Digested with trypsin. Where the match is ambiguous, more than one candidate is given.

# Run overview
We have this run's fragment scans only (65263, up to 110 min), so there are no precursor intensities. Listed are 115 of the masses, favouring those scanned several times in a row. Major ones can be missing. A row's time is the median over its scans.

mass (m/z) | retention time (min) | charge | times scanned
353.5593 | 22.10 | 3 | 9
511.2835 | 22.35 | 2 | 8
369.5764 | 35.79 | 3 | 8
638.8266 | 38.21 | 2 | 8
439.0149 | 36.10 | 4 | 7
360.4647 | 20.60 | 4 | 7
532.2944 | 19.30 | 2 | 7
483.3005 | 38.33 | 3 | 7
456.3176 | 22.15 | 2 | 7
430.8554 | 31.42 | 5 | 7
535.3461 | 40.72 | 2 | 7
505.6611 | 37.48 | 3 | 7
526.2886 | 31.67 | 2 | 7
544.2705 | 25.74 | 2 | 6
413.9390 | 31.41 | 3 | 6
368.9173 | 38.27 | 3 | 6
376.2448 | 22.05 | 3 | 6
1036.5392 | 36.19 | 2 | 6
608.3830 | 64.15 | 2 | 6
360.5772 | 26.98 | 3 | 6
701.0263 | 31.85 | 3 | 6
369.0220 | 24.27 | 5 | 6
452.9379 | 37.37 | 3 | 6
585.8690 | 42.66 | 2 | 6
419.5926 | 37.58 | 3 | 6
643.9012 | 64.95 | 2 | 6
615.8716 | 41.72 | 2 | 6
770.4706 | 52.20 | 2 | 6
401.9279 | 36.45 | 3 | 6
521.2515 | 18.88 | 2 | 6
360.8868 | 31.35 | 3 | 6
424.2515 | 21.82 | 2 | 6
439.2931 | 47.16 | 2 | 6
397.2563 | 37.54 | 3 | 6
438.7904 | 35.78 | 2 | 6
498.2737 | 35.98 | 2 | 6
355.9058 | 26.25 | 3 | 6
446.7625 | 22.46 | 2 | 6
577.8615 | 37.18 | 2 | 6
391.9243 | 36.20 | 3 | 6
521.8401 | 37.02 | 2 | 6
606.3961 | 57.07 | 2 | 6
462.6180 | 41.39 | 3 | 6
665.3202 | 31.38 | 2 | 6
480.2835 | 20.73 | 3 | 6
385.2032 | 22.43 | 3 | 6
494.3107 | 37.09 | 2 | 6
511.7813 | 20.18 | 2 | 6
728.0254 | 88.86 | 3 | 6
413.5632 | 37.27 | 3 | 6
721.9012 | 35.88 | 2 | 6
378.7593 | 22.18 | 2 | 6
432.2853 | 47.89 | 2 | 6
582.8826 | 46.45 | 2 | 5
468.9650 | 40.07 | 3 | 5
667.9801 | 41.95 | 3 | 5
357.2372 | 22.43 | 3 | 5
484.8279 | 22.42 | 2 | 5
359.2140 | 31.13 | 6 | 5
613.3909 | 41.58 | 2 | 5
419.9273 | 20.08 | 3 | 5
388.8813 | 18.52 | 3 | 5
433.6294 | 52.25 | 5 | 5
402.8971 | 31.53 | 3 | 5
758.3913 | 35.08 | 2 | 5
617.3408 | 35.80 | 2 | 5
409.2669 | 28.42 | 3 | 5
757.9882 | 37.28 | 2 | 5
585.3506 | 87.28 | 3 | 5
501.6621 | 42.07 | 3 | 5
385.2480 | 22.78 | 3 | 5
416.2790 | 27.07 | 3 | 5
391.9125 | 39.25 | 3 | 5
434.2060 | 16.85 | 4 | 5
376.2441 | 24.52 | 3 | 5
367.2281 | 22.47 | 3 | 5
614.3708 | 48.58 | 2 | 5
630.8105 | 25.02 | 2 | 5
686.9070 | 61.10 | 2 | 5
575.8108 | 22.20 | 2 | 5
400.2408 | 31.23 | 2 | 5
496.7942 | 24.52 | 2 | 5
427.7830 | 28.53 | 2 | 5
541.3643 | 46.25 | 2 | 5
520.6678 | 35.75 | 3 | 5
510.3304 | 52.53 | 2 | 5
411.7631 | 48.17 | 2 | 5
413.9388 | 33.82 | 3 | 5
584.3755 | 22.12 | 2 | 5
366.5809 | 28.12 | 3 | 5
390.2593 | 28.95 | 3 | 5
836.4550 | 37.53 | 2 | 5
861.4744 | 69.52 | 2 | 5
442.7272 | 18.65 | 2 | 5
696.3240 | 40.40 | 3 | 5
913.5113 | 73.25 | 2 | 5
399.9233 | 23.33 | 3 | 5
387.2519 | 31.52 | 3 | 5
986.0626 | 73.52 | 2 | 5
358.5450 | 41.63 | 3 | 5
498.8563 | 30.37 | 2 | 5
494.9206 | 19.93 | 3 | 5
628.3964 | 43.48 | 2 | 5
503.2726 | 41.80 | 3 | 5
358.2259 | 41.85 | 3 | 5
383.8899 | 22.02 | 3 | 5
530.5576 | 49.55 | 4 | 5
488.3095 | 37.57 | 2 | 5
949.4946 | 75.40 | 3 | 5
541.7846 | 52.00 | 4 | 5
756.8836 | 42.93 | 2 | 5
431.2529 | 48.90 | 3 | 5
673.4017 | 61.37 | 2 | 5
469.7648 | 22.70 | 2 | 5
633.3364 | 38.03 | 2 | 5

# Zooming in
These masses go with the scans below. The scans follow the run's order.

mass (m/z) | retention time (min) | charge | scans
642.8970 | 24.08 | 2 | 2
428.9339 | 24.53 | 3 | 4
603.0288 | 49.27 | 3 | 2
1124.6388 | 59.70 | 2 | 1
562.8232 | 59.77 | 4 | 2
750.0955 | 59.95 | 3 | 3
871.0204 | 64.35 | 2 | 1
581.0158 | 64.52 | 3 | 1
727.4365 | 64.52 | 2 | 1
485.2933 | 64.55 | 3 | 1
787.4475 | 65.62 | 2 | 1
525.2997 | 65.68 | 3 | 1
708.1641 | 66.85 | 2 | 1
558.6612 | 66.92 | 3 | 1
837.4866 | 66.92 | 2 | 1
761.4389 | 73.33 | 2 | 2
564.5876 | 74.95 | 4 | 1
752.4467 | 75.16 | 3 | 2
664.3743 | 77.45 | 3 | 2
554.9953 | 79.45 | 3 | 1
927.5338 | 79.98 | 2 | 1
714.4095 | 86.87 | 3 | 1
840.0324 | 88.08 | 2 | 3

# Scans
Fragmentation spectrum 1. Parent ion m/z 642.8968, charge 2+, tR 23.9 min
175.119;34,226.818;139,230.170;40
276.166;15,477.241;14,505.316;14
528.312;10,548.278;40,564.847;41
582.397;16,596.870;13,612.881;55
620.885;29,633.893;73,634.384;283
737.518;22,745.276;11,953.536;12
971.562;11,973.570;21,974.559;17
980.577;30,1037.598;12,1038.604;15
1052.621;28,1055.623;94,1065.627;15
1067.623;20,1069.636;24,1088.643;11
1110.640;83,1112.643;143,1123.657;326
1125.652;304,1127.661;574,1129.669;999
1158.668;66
Peaks accounted for: {"175.119": "y1 +R", "276.166": "y2 +T", "477.241": "y5 +GGS", "548.278": "y6 +A", "737.518": "b1 +[TMTpro]-K[TMTpro]", "505.316": "b5^2", "633.893": "precursor-H2O^2", "634.384": "precursor-NH3^2"}
Likeliest peptide: [TMTpro]-K[TMTpro]AGGSTR
Estimated probability: 0.90

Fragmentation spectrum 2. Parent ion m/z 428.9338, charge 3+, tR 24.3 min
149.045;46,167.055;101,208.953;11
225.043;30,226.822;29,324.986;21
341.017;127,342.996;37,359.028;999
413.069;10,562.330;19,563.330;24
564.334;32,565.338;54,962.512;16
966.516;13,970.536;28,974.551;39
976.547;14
Peaks accounted for: none made
Likeliest peptide: [TMTpro]-K[TMTpro]AGGSTR
Estimated probability: 0.60

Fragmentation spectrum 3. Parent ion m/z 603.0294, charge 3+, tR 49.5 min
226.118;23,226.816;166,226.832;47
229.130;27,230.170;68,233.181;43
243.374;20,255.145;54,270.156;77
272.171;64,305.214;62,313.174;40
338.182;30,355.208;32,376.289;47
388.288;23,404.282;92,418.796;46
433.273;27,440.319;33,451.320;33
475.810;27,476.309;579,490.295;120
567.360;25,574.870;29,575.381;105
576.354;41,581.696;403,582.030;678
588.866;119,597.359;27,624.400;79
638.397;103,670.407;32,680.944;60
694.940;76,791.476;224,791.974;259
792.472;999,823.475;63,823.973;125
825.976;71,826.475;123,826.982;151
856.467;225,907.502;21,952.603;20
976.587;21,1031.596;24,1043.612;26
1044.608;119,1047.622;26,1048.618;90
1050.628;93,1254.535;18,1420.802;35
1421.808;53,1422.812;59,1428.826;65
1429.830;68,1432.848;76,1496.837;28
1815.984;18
Peaks accounted for: {"272.171": "y2 +PR", "856.467": "y7", "404.282": "b1 +[TMTpro]-V", "418.796": "b2^2 +K[TMTpro]", "476.309": "b3^2 +D", "588.866": "b5^2 +PQ", "638.397": "b6^2 +V", "694.940": "b7^2 +I", "255.145": "y2-NH3", "355.208": "y3-CH4SO", "567.360": "y5-CH4SO", "792.472": "y7-CH4SO", "907.502": "y8-CH4SO", "376.289": "a1", "581.696": "precursor-CH4SO^3", "597.359": "precursor-NH3^3", "305.214": "whole tag", "582.030": "precursor-CH4SO^3 iso1"}
Likeliest peptide: [TMTpro]-VK[TMTpro]DPQVIM[Oxidation]PR
Estimated probability: 0.99

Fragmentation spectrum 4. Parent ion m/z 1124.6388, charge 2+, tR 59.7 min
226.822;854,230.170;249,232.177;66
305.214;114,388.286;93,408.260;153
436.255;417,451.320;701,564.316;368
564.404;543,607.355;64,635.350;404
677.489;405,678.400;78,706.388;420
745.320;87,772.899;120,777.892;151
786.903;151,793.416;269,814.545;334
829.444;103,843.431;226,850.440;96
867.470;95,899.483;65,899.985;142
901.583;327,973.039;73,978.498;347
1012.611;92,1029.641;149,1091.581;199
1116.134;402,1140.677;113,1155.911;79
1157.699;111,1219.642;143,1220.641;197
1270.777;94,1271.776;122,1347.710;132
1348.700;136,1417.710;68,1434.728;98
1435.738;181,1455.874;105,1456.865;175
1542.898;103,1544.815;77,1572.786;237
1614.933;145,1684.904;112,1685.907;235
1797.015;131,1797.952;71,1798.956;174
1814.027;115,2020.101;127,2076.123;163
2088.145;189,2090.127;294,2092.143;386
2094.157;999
Peaks accounted for: {"451.320": "y1 +K[TMTpro]", "564.404": "y2 +L", "677.489": "y3 +L", "814.545": "y4 +H", "901.583": "y5 +S", "1029.641": "y6 +Q", "1157.699": "y7 +Q", "1270.777": "y8 +L", "1455.874": "y10 +GQ", "1542.898": "y11 +S", "436.255": "b1 +[TMTpro]-M", "564.316": "b2 +Q", "635.350": "b3 +A", "706.388": "b4 +A", "793.416": "b5 +S", "850.440": "b6 +G", "978.498": "b7 +Q", "1091.581": "b8 +L", "1219.642": "b9 +Q", "1347.710": "b10 +Q", "1434.728": "b11 +S", "1684.904": "b13 +HL", "1797.952": "b14 +L", "899.483": "b14^2", "1012.611": "y6-NH3", "1140.677": "y7-NH3", "1417.710": "b11-NH3", "777.892": "b12-NH3^2", "408.260": "a1", "607.355": "a3", "1116.134": "precursor-NH3^2", "305.214": "whole tag", "1220.641": "b9 iso1", "1271.776": "y8 iso1", "1456.865": "y10 iso1"}
Likeliest peptide: [TMTpro]-MQAASGQLQQSHLLK[TMTpro]
Estimated probability: 0.99

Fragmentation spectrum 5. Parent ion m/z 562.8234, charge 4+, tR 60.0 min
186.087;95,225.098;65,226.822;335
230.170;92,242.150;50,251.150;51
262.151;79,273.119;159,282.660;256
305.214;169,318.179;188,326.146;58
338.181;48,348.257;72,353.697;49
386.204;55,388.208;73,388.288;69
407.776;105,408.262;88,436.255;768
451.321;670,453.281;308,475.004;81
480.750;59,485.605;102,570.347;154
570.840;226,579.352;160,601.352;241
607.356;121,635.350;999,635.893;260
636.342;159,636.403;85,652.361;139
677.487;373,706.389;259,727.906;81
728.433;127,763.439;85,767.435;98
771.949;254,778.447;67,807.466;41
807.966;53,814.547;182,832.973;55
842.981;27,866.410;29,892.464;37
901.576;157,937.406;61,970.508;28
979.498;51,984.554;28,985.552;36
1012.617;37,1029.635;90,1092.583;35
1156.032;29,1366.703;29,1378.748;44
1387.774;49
The same neutral mass as scan 4, in a different charge state and at about the same time. Shared peaks include scan 4's b1, b3, b4, y1, y3, y4, y5 and y6.
Peaks accounted for: {"451.321": "y1 +K[TMTpro]", "677.487": "y3 +LL", "814.547": "y4 +H", "407.776": "y4^2", "901.576": "y5 +S", "1029.635": "y6 +Q", "579.352": "y7^2 +Q", "635.893": "y8^2 +L", "728.433": "y10^2 +GQ", "771.949": "y11^2 +S", "807.466": "y12^2 +A", "842.981": "y13^2 +A", "436.255": "b1 +[TMTpro]-M", "635.350": "b3 +QA", "706.389": "b4 +A", "1012.617": "y6-NH3", "570.347": "y7-H2O^2", "570.840": "y7-NH3^2", "763.439": "y11-NH3^2", "408.262": "a1", "607.356": "a3", "186.087": "int(GQ)", "225.098": "int(SH)", "242.150": "int(QL)", "251.150": "int(HL)", "273.119": "int(SGQ)", "338.181": "int(SHL)", "386.204": "int(SGQL)", "305.214": "whole tag", "807.966": "y12^2 iso1"}
Likeliest peptide: [TMTpro]-MQAASGQLQQSHLLK[TMTpro]
Estimated probability: 0.99

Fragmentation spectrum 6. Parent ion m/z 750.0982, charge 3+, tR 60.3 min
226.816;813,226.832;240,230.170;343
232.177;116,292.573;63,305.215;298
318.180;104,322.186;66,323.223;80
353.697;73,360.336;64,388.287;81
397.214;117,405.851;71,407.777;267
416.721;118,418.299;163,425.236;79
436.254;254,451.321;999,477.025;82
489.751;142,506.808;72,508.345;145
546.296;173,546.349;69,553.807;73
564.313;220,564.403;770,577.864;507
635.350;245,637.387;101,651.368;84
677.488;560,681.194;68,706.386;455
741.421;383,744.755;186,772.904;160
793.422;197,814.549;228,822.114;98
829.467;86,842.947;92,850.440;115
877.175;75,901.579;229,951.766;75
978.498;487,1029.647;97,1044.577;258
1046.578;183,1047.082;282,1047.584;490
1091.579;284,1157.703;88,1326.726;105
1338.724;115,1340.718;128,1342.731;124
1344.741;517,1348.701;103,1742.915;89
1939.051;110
Same neutral mass as scan 5, at another charge and at about the same time. Recurring here: that scan's b3, b4, y1, y3, y4, y4^2, y5 and y6.
Peaks accounted for: {"451.321": "y1 +K[TMTpro]", "564.403": "y2 +L", "677.488": "y3 +L", "814.549": "y4 +H", "407.777": "y4^2", "901.579": "y5 +S", "1029.647": "y6 +Q", "1157.703": "y7 +Q", "436.254": "b1 +[TMTpro]-M", "564.313": "b2 +Q", "635.350": "b3 +A", "706.386": "b4 +A", "793.422": "b5 +S", "850.440": "b6 +G", "978.498": "b7 +Q", "1091.579": "b8 +L", "842.947": "b13^2", "506.808": "y6-NH3^2", "546.296": "b2-H2O", "305.215": "whole tag"}
Likeliest peptide: [TMTpro]-MQAASGQLQQSHLLK[TMTpro]
Estimated probability: 0.99

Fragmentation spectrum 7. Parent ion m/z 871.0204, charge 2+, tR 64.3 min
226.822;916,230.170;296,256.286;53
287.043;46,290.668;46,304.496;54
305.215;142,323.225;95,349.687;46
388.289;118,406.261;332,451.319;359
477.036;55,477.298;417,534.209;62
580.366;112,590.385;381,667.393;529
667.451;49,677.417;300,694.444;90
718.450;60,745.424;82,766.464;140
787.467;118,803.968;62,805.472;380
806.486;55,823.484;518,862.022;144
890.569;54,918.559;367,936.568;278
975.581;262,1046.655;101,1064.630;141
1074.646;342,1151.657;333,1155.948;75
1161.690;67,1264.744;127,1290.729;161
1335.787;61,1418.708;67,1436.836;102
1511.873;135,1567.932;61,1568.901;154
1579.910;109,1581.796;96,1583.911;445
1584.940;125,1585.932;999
Peaks accounted for: {"451.319": "y1 +K[TMTpro]", "580.366": "y2 +E", "667.393": "y3 +S", "766.464": "y4 +V", "823.484": "y5 +G", "936.568": "y6 +L", "1064.630": "y7 +Q", "1151.657": "y8 +S", "1264.744": "y9 +L", "1335.787": "y10 +A", "406.261": "b1 +[TMTpro]-T", "477.298": "b2 +A", "590.385": "b3 +L", "677.417": "b4 +S", "805.472": "b5 +Q", "918.559": "b6 +L", "975.581": "b7 +G", "1074.646": "b8 +V", "1161.690": "b9 +S", "1290.729": "b10 +E", "787.467": "b5-H2O", "890.569": "a6", "1046.655": "a8", "862.022": "precursor-H2O^2", "305.215": "whole tag"}
Likeliest peptide: [TMTpro]-TALSQLGVSEK[TMTpro]
Estimated probability: 0.99

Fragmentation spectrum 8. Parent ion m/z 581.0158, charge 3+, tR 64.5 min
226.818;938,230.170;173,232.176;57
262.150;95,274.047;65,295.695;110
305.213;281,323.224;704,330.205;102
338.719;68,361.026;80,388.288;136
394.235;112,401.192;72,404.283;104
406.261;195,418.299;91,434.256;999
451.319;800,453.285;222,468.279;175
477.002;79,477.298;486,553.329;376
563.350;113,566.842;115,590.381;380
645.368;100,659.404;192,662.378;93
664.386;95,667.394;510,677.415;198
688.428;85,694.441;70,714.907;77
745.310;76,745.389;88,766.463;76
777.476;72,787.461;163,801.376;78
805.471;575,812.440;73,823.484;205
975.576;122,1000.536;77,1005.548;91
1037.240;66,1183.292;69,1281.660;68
Same neutral mass as scan 7, at another charge and at about the same time. Shared peaks include scan 7's b3, b4, b5, b7, y1, y3, y4 and y5.
Peaks accounted for: {"451.319": "y1 +K[TMTpro]", "667.394": "y3 +SE", "766.463": "y4 +V", "823.484": "y5 +G", "406.261": "b1 +[TMTpro]-T", "477.298": "b2 +A", "590.381": "b3 +L", "677.415": "b4 +S", "805.471": "b5 +Q", "975.576": "b7 +LG", "659.404": "b4-H2O", "787.461": "b5-H2O", "777.476": "a5", "305.213": "whole tag"}
Likeliest peptide: [TMTpro]-TALSQLGVSEK[TMTpro]
Estimated probability: 0.99

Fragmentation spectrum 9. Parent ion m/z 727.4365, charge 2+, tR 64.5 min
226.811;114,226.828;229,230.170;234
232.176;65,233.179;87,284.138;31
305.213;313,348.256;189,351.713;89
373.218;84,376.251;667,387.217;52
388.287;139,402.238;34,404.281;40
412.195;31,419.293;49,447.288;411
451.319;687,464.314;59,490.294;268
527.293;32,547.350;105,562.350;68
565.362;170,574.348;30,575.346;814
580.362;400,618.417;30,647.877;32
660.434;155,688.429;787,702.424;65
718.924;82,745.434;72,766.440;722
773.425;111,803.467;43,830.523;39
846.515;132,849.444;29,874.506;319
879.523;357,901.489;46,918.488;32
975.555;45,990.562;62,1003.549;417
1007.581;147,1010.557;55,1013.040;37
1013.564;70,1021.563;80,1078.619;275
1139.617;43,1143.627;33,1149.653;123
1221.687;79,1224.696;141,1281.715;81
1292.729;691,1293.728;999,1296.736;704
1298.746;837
Peaks accounted for: {"451.319": "y1 +K[TMTpro]", "580.362": "y2 +E", "766.440": "y3 +W", "879.523": "y4 +L", "1007.581": "y5 +Q", "1078.619": "y6 +A", "376.251": "b1 +[TMTpro]-A", "447.288": "b2 +A", "575.346": "b3 +Q", "688.429": "b4 +L", "874.506": "b5 +W", "1003.549": "b6 +E", "562.350": "y2-H2O", "990.562": "y5-NH3", "348.256": "a1", "419.293": "a2", "547.350": "a3", "660.434": "a4", "846.515": "a5", "975.555": "a6", "718.924": "precursor-NH3^2", "305.213": "whole tag"}
Likeliest peptide: [TMTpro]-AAQLWEK[TMTpro]
Estimated probability: 0.99
Further peaks fit a co-eluting peptide: [TMTpro]-ANPWQQFAETHNK[TMTpro], 3+, precursor 727.06. Ions: b2 490.294, y2 565.362, y3 702.424, b4 773.425, y4 803.467, b5 901.489

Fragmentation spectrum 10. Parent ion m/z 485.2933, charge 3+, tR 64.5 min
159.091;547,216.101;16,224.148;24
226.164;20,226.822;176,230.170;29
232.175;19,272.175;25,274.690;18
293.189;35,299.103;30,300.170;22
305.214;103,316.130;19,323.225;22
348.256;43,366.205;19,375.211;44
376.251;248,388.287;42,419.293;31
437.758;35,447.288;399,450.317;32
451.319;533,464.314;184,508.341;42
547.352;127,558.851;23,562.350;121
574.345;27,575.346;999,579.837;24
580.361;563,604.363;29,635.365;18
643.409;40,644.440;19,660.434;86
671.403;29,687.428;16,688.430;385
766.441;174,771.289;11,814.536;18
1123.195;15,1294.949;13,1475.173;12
The same neutral mass as scan 9, in a different charge state and at about the same time. The peaks in common include that scan's b1, b2, b3, b4, y1, y2 and y3.
Peaks accounted for: {"451.319": "y1 +K[TMTpro]", "226.164": "y1^2", "580.361": "y2 +E", "766.441": "y3 +W", "376.251": "b1 +[TMTpro]-A", "447.288": "b2 +A", "575.346": "b3 +Q", "688.430": "b4 +L", "562.350": "y2-H2O", "375.211": "y3-NH3^2", "671.403": "b4-NH3", "348.256": "a1", "419.293": "a2", "547.352": "a3", "660.434": "a4", "272.175": "int(LW-CO)", "300.170": "int(LW)", "316.130": "int(WE)", "159.091": "immonium W", "305.214": "whole tag"}
Likeliest peptide: [TMTpro]-AAQLWEK[TMTpro]
Estimated probability: 0.99

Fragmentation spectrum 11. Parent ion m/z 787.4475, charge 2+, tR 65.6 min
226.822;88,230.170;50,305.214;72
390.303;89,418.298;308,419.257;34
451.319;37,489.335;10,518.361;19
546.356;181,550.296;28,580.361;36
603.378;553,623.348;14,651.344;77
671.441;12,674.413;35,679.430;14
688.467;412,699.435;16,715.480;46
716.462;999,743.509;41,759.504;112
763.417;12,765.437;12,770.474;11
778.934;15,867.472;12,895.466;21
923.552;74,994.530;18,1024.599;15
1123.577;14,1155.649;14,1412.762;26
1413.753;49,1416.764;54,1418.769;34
Peaks accounted for: {"451.319": "y1 +K[TMTpro]", "580.361": "y2 +E", "679.430": "y3 +V", "923.552": "y5 +PF", "1024.599": "y6 +T", "1155.649": "y7 +M", "419.257": "b1 +[TMTpro]-N", "550.296": "b2 +M", "651.344": "b3 +T", "895.466": "b5 +PF", "994.530": "b6 +V", "1123.577": "b7 +E", "623.348": "a3", "867.472": "a5", "778.934": "precursor-NH3^2", "305.214": "whole tag"}
Likeliest peptide: [TMTpro]-NMTPFVEK[TMTpro]
Estimated probability: 0.90

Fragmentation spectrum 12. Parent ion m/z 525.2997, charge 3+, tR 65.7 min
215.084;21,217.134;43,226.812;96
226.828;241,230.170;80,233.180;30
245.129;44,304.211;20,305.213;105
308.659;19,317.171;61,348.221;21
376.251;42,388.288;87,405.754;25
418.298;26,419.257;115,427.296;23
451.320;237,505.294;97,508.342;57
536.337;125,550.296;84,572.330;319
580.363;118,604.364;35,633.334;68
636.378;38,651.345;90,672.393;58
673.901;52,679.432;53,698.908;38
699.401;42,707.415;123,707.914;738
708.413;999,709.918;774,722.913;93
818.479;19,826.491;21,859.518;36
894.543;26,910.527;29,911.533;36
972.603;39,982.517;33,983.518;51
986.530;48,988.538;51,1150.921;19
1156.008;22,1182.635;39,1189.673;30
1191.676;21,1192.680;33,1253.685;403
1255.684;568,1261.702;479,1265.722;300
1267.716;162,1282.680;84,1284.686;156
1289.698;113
Same neutral mass as scan 11, at another charge and at about the same time. Recurring here: scan 11's b1, b2, b3, y1, y2 and y3.
Peaks accounted for: {"451.320": "y1 +K[TMTpro]", "580.363": "y2 +E", "679.432": "y3 +V", "826.491": "y4 +F", "419.257": "b1 +[TMTpro]-N", "550.296": "b2 +M", "651.345": "b3 +T", "633.334": "b3-H2O", "305.213": "whole tag"}
Likeliest peptide: [TMTpro]-NMTPFVEK[TMTpro]
Estimated probability: 0.90

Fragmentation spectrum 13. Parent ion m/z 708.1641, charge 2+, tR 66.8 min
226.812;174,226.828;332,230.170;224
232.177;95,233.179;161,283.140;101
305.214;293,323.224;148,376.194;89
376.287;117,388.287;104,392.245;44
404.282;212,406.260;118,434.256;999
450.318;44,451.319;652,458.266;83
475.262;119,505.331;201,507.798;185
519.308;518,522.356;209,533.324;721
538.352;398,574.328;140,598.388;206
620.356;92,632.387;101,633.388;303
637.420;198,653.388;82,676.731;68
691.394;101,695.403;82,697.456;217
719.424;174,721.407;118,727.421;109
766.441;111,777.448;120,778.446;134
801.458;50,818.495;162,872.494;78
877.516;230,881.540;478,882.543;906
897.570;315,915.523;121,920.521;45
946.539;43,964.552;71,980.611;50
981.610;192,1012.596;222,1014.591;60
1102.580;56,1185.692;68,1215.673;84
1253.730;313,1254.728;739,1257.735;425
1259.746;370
Peaks accounted for: none made
Likeliest peptide: not identified

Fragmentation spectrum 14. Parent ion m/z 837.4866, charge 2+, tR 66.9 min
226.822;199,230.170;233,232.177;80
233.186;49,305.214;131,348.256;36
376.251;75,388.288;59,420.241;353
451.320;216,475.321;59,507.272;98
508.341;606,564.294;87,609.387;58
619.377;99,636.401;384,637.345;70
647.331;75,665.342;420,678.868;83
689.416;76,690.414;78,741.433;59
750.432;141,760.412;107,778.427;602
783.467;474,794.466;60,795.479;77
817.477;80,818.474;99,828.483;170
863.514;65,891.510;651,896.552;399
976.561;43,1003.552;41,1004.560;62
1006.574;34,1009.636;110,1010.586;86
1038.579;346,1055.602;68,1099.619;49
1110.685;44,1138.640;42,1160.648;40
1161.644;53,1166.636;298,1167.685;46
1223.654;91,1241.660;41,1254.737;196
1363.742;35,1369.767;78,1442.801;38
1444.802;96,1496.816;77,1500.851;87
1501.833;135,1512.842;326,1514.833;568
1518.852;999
Peaks accounted for: {"451.320": "y1 +K[TMTpro]", "508.341": "y2 +G", "636.401": "y3 +Q", "783.467": "y4 +F", "896.552": "y5 +L", "1009.636": "y6 +I", "1110.685": "y7 +T", "1254.737": "y9 +SG", "420.241": "b1 +[TMTpro]-D", "507.272": "b2 +S", "564.294": "b3 +G", "665.342": "b4 +T", "778.427": "b5 +I", "891.510": "b6 +L", "1038.579": "b7 +F", "1166.636": "b8 +Q", "1223.654": "b9 +G", "619.377": "y3-NH3", "647.331": "b4-H2O", "760.412": "b5-H2O", "637.345": "a4", "750.432": "a5", "863.514": "a6", "1010.586": "a7", "1138.640": "a8", "828.483": "precursor-H2O^2", "305.214": "whole tag"}
Likeliest peptide: [TMTpro]-DSGTILFQGK[TMTpro]
Estimated probability: 0.99

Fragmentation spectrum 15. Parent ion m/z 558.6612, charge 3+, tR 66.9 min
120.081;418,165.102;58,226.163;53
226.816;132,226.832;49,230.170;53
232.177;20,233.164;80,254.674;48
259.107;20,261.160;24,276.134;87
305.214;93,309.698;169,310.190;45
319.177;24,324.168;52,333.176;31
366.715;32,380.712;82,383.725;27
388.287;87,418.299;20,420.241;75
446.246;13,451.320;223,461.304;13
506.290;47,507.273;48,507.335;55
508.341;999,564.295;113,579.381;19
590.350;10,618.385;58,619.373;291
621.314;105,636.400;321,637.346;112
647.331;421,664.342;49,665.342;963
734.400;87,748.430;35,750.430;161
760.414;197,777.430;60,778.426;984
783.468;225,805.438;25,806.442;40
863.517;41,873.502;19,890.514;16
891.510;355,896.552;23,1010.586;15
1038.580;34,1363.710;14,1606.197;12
The same neutral mass as scan 14, at another charge and at about the same time. Shared peaks include scan 14's b5, b6, b7, y1, y2, y3, y4 and y5.
Peaks accounted for: {"451.320": "y1 +K[TMTpro]", "226.163": "y1^2", "508.341": "y2 +G", "254.674": "y2^2", "636.400": "y3 +Q", "783.468": "y4 +F", "896.552": "y5 +L", "420.241": "b1 +[TMTpro]-D", "507.273": "b2 +S", "564.295": "b3 +G", "665.342": "b4 +T", "778.426": "b5 +I", "891.510": "b6 +L", "1038.580": "b7 +F", "618.385": "y3-H2O", "619.373": "y3-NH3", "310.190": "y3-NH3^2", "383.725": "y4-NH3^2", "647.331": "b4-H2O", "760.414": "b5-H2O", "873.502": "b6-H2O", "637.346": "a4", "750.430": "a5", "863.517": "a6", "1010.586": "a7", "233.164": "int(LF-CO)", "261.160": "int(LF)", "276.134": "int(FQ)", "120.081": "immonium F", "305.214": "whole tag"}
Likeliest peptide: [TMTpro]-DSGTILFQGK[TMTpro]
Estimated probability: 0.99

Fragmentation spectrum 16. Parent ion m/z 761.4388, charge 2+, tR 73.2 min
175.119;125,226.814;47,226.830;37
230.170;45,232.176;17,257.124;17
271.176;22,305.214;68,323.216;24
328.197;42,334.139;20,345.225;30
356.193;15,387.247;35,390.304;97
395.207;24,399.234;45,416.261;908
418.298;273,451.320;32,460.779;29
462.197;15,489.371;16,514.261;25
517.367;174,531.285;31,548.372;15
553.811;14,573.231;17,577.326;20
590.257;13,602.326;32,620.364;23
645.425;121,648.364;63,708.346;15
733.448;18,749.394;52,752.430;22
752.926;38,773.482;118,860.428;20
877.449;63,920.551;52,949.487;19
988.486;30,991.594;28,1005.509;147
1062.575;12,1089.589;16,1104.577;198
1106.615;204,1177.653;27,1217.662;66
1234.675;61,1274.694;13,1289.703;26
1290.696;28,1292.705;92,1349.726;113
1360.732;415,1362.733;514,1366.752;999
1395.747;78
Peaks accounted for: {"175.119": "y1 +R", "345.225": "y3 +GI", "416.261": "y4 +A", "531.285": "y5 +D", "602.326": "y6 +A", "749.394": "y7 +F", "877.449": "y8 +Q", "1005.509": "y9 +Q", "1104.577": "y10 +V", "418.298": "b1 +[TMTpro]-L", "517.367": "b2 +V", "645.425": "b3 +Q", "773.482": "b4 +Q", "920.551": "b5 +F", "991.594": "b6 +A", "1106.615": "b7 +D", "1177.653": "b8 +A", "1234.675": "b9 +G", "271.176": "y2-NH3", "328.197": "y3-NH3", "399.234": "y4-NH3", "514.261": "y5-NH3", "860.428": "y8-NH3", "988.486": "y9-NH3", "1089.589": "b7-NH3", "390.304": "a1", "489.371": "a2", "752.430": "precursor-H2O^2", "752.926": "precursor-NH3^2", "257.124": "int(QQ)", "334.139": "int(FAD)", "356.193": "int(VQQ)", "462.197": "int(QFAD)", "305.214": "whole tag"}
Likeliest peptide: [TMTpro]-LVQQFADAGIR
Estimated probability: 0.99

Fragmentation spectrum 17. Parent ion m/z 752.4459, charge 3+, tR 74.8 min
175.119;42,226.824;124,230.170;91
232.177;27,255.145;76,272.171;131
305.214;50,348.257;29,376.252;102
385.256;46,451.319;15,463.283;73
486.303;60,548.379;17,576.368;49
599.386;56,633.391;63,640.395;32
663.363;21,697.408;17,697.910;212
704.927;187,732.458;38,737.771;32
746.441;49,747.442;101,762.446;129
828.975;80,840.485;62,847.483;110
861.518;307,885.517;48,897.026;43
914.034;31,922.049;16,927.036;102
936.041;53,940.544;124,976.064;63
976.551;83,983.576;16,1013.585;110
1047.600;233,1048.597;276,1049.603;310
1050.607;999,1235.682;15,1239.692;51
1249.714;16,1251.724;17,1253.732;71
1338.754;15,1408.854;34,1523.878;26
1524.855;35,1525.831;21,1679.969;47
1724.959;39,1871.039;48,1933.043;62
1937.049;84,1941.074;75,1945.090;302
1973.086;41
Peaks accounted for: {"175.119": "y1 +R", "272.171": "y2 +P", "385.256": "y3 +I", "486.303": "y4 +T", "599.386": "y5 +L", "762.446": "y6 +Y", "861.518": "y7 +V", "976.551": "y8 +D", "1408.854": "y9 +K[TMTpro]", "704.927": "y9^2", "1523.878": "y10 +D", "1679.969": "y12 +GV", "840.485": "y12^2", "897.026": "y13^2 +L", "940.544": "y14^2 +S", "376.252": "b1 +[TMTpro]-A", "463.283": "b2 +S", "576.368": "b3 +L", "633.391": "b4 +G", "732.458": "b5 +V", "847.483": "b6 +D", "640.395": "b7^2 +K[TMTpro]", "697.910": "b8^2 +D", "747.442": "b9^2 +V", "828.975": "b10^2 +Y", "885.517": "b11^2 +L", "936.041": "b12^2 +T", "255.145": "y2-NH3", "927.036": "b12-H2O^2", "983.576": "b13-H2O^2", "348.257": "a1", "746.441": "precursor-H2O^3", "663.363": "int(DK[TMTpro]D)", "305.214": "whole tag"}
Likeliest peptide: [TMTpro]-ASLGVDK[TMTpro]DVYLTIPR
Estimated probability: 0.99

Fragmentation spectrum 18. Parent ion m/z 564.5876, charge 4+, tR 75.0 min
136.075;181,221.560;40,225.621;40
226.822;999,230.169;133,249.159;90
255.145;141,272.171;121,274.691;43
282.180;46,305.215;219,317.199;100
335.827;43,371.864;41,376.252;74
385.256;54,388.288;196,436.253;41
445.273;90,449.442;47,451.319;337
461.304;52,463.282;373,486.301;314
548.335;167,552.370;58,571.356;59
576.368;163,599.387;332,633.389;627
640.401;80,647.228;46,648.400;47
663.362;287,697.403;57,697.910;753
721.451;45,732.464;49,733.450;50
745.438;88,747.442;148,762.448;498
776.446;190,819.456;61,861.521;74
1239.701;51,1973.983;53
The same neutral mass as scan 17, at another charge and at about the same time. The peaks in common include that scan's b8^2, b9^2, y2, y3, y4, y5, y6 and y7.
Peaks accounted for: {"272.171": "y2 +PR", "385.256": "y3 +I", "486.301": "y4 +T", "599.387": "y5 +L", "762.448": "y6 +Y", "861.521": "y7 +V", "376.252": "b1 +[TMTpro]-A", "463.282": "b2 +S", "576.368": "b3 +L", "633.389": "b4 +G", "732.464": "b5 +V", "640.401": "b7^2 +DK[TMTpro]", "697.910": "b8^2 +D", "747.442": "b9^2 +V", "255.145": "y2-NH3", "445.273": "b2-H2O", "548.335": "int(DK[TMTpro])", "663.362": "int(DK[TMTpro]D)", "136.075": "immonium Y", "305.215": "whole tag"}
Likeliest peptide: [TMTpro]-ASLGVDK[TMTpro]DVYLTIPR
Estimated probability: 0.99

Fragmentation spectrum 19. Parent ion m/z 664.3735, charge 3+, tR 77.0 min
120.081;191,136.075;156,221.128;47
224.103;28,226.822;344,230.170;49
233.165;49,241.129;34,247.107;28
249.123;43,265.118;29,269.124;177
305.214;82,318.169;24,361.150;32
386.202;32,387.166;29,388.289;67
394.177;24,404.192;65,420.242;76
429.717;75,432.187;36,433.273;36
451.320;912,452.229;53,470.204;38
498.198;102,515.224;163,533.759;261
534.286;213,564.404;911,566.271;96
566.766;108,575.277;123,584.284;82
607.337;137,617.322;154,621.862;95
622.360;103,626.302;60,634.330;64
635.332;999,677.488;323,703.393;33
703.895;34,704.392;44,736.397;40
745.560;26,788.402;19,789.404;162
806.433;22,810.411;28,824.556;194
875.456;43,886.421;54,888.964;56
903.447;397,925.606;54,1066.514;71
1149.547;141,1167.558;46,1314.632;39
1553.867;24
Peaks accounted for: {"451.320": "y1 +K[TMTpro]", "564.404": "y2 +L", "677.488": "y3 +I", "824.556": "y4 +F", "925.606": "y5 +T", "420.242": "b1 +[TMTpro]-N[Deamidated]", "534.286": "b2 +N", "635.332": "b3 +T", "789.404": "b5 +PG", "903.447": "b6 +N", "1066.514": "b7 +Y", "1167.558": "b8 +T", "1314.632": "b9 +F", "621.862": "y8-NH3^2", "1553.867": "y11-H2O", "617.322": "b3-H2O", "886.421": "b6-NH3", "1149.547": "b8-H2O", "607.337": "a3", "875.456": "a6", "221.128": "int(TF-CO)", "247.107": "int(YT-H2O)", "249.123": "int(TF)", "265.118": "int(YT)", "269.124": "int(PGN)", "432.187": "int(PGNY)", "120.081": "immonium F", "136.075": "immonium Y", "305.214": "whole tag", "622.360": "y8-NH3^2 iso1"}
Likeliest peptide: [TMTpro]-N[Deamidated]NTPGNYTFILK[TMTpro]
Estimated probability: 0.98

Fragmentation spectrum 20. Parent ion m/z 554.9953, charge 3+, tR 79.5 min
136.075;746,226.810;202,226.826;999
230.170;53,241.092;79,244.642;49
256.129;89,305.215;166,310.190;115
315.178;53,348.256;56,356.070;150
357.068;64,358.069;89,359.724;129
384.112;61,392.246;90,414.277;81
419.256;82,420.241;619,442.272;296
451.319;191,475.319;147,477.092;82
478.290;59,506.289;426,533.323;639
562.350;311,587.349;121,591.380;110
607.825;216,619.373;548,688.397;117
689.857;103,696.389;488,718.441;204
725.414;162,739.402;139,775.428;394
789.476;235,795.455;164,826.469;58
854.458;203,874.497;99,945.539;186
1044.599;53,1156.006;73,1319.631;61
Peaks accounted for: {"587.349": "y5", "688.397": "y6 +T", "775.428": "y7 +S", "874.497": "y8 +V", "945.539": "y9 +A", "1044.599": "y10 +V", "419.256": "b1 +[TMTpro]-N", "506.289": "b2 +S", "619.373": "b3 +L", "718.441": "b4 +V", "789.476": "b5 +A", "478.290": "a2", "591.380": "a3", "305.215": "whole tag"}
Likeliest peptide: [TMTpro]-NSLVAVSTGLLQ[Deamidated]R
Estimated probability: 0.95

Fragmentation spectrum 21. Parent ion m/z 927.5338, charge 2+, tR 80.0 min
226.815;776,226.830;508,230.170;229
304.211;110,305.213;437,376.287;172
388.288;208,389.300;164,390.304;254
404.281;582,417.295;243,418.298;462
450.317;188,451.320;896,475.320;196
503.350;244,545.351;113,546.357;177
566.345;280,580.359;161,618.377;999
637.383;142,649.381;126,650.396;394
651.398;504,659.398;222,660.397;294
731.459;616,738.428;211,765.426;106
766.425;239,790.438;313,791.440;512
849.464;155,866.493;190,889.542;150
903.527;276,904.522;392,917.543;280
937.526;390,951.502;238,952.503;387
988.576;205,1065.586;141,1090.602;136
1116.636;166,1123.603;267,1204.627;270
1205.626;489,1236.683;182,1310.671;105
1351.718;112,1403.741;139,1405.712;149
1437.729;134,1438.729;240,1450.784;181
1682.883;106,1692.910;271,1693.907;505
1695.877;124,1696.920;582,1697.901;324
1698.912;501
Peaks accounted for: {"451.320": "y1 +K[TMTpro]", "566.345": "y2 +D", "637.383": "y3 +A", "738.428": "y4 +T", "866.493": "y5 +Q", "937.526": "y6 +A", "1123.603": "y7 +W", "1236.683": "y8 +I", "1351.718": "y9 +D", "1450.784": "y10 +V", "404.281": "b1 +[TMTpro]-V", "503.350": "b2 +V", "618.377": "b3 +D", "731.459": "b4 +I", "917.543": "b5 +W", "988.576": "b6 +A", "1116.636": "b7 +Q", "1403.741": "b10 +TAD", "849.464": "y5-NH3", "376.287": "a1", "889.542": "a5", "305.213": "whole tag"}
Likeliest peptide: [TMTpro]-VVDIWAQTADK[TMTpro]
Estimated probability: 0.99
Further peaks fit a co-eluting peptide: [TMTpro]-IGANMIWDAEK[TMTpro], 2+, precursor 928.51. Ions: b2 475.320, b3 546.357, y2 580.359, y3 651.398, b4 660.397, y4 766.425, b5 791.440, b6 904.522, y5 952.503, y6 1065.586, b7 1090.602, b8 1205.626, y8 1310.671, b10 1405.712, y10 1438.729

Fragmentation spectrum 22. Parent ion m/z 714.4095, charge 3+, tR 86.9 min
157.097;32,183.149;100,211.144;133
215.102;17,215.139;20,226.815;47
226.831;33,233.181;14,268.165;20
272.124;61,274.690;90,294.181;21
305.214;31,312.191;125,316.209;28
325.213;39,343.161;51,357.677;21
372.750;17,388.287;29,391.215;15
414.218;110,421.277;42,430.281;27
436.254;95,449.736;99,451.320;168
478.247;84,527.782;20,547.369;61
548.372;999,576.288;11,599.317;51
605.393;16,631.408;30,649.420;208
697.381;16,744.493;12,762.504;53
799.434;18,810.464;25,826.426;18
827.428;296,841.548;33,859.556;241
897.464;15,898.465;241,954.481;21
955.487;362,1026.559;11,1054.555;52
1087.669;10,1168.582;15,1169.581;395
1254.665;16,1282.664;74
Peaks accounted for: {"451.320": "y1 +K[TMTpro]", "548.372": "y2 +P", "274.690": "y2^2", "649.420": "y3 +T", "325.213": "y3^2", "762.504": "y4 +L", "859.556": "y5 +P", "430.281": "y5^2", "1087.669": "y7 +DL", "436.254": "b1 +[TMTpro]-M", "599.317": "b2 +Y", "827.428": "b4 +DL", "898.465": "b5 +A", "955.487": "b6 +G", "1054.555": "b7 +V", "1169.581": "b8 +D", "1282.664": "b9 +L", "631.408": "y3-H2O", "316.209": "y3-H2O^2", "744.493": "y4-H2O", "372.750": "y4-H2O^2", "841.548": "y5-H2O", "421.277": "y5-H2O^2", "799.434": "a4", "1026.559": "a7", "1254.665": "a9", "157.097": "int(GV)", "183.149": "int(LP-CO)", "211.144": "int(LP)", "215.102": "int(VD)", "215.139": "int(LT)", "272.124": "int(GVD)", "294.181": "int(PLT-H2O)", "312.191": "int(PLT)", "343.161": "int(AGVD)", "305.214": "whole tag"}
Likeliest peptide: [TMTpro]-MYDLAGVDLPLTPK[TMTpro]
Estimated probability: 0.99

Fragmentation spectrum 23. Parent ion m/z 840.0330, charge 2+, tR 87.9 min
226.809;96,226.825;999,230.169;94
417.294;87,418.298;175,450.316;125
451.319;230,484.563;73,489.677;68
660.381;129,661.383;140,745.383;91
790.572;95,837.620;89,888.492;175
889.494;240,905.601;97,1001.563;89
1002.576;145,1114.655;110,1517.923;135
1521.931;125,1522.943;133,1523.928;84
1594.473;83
Peaks accounted for: {"451.319": "y1 +K[TMTpro]", "790.572": "y4 +LLI", "905.601": "y5 +D", "418.298": "b1 +[TMTpro]-L", "661.383": "b3 +QD", "889.494": "b5 +ID", "1002.576": "b6 +L"}
Likeliest peptide: [TMTpro]-LQDIDLLIK[TMTpro]
Estimated probability: 0.99

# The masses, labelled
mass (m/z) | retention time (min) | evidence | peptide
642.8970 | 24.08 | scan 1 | [TMTpro]-K[TMTpro]AGGSTR
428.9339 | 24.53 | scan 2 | [TMTpro]-K[TMTpro]AGGSTR (uncertain)
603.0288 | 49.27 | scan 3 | [TMTpro]-VK[TMTpro]DPQVIM[Oxidation]PR
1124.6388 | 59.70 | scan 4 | [TMTpro]-MQAASGQLQQSHLLK[TMTpro]
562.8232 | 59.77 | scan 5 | [TMTpro]-MQAASGQLQQSHLLK[TMTpro]
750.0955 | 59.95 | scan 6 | [TMTpro]-MQAASGQLQQSHLLK[TMTpro]
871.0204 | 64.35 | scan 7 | [TMTpro]-TALSQLGVSEK[TMTpro]
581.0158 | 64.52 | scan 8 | [TMTpro]-TALSQLGVSEK[TMTpro]
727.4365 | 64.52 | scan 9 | [TMTpro]-AAQLWEK[TMTpro]
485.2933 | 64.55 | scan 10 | [TMTpro]-AAQLWEK[TMTpro]
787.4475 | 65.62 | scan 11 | [TMTpro]-NMTPFVEK[TMTpro]
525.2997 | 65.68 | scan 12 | [TMTpro]-NMTPFVEK[TMTpro]
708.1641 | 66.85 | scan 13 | unknown
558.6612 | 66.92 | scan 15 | [TMTpro]-DSGTILFQGK[TMTpro]
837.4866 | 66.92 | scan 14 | [TMTpro]-DSGTILFQGK[TMTpro]
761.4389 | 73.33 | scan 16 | [TMTpro]-LVQQFADAGIR
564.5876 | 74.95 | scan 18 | [TMTpro]-ASLGVDK[TMTpro]DVYLTIPR
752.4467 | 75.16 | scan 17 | [TMTpro]-ASLGVDK[TMTpro]DVYLTIPR
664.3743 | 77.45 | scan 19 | [TMTpro]-N[Deamidated]NTPGNYTFILK[TMTpro]
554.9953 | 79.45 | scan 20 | [TMTpro]-NSLVAVSTGLLQ[Deamidated]R
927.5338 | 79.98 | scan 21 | [TMTpro]-VVDIWAQTADK[TMTpro]
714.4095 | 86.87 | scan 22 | [TMTpro]-MYDLAGVDLPLTPK[TMTpro]
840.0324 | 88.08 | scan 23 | [TMTpro]-LQDIDLLIK[TMTpro]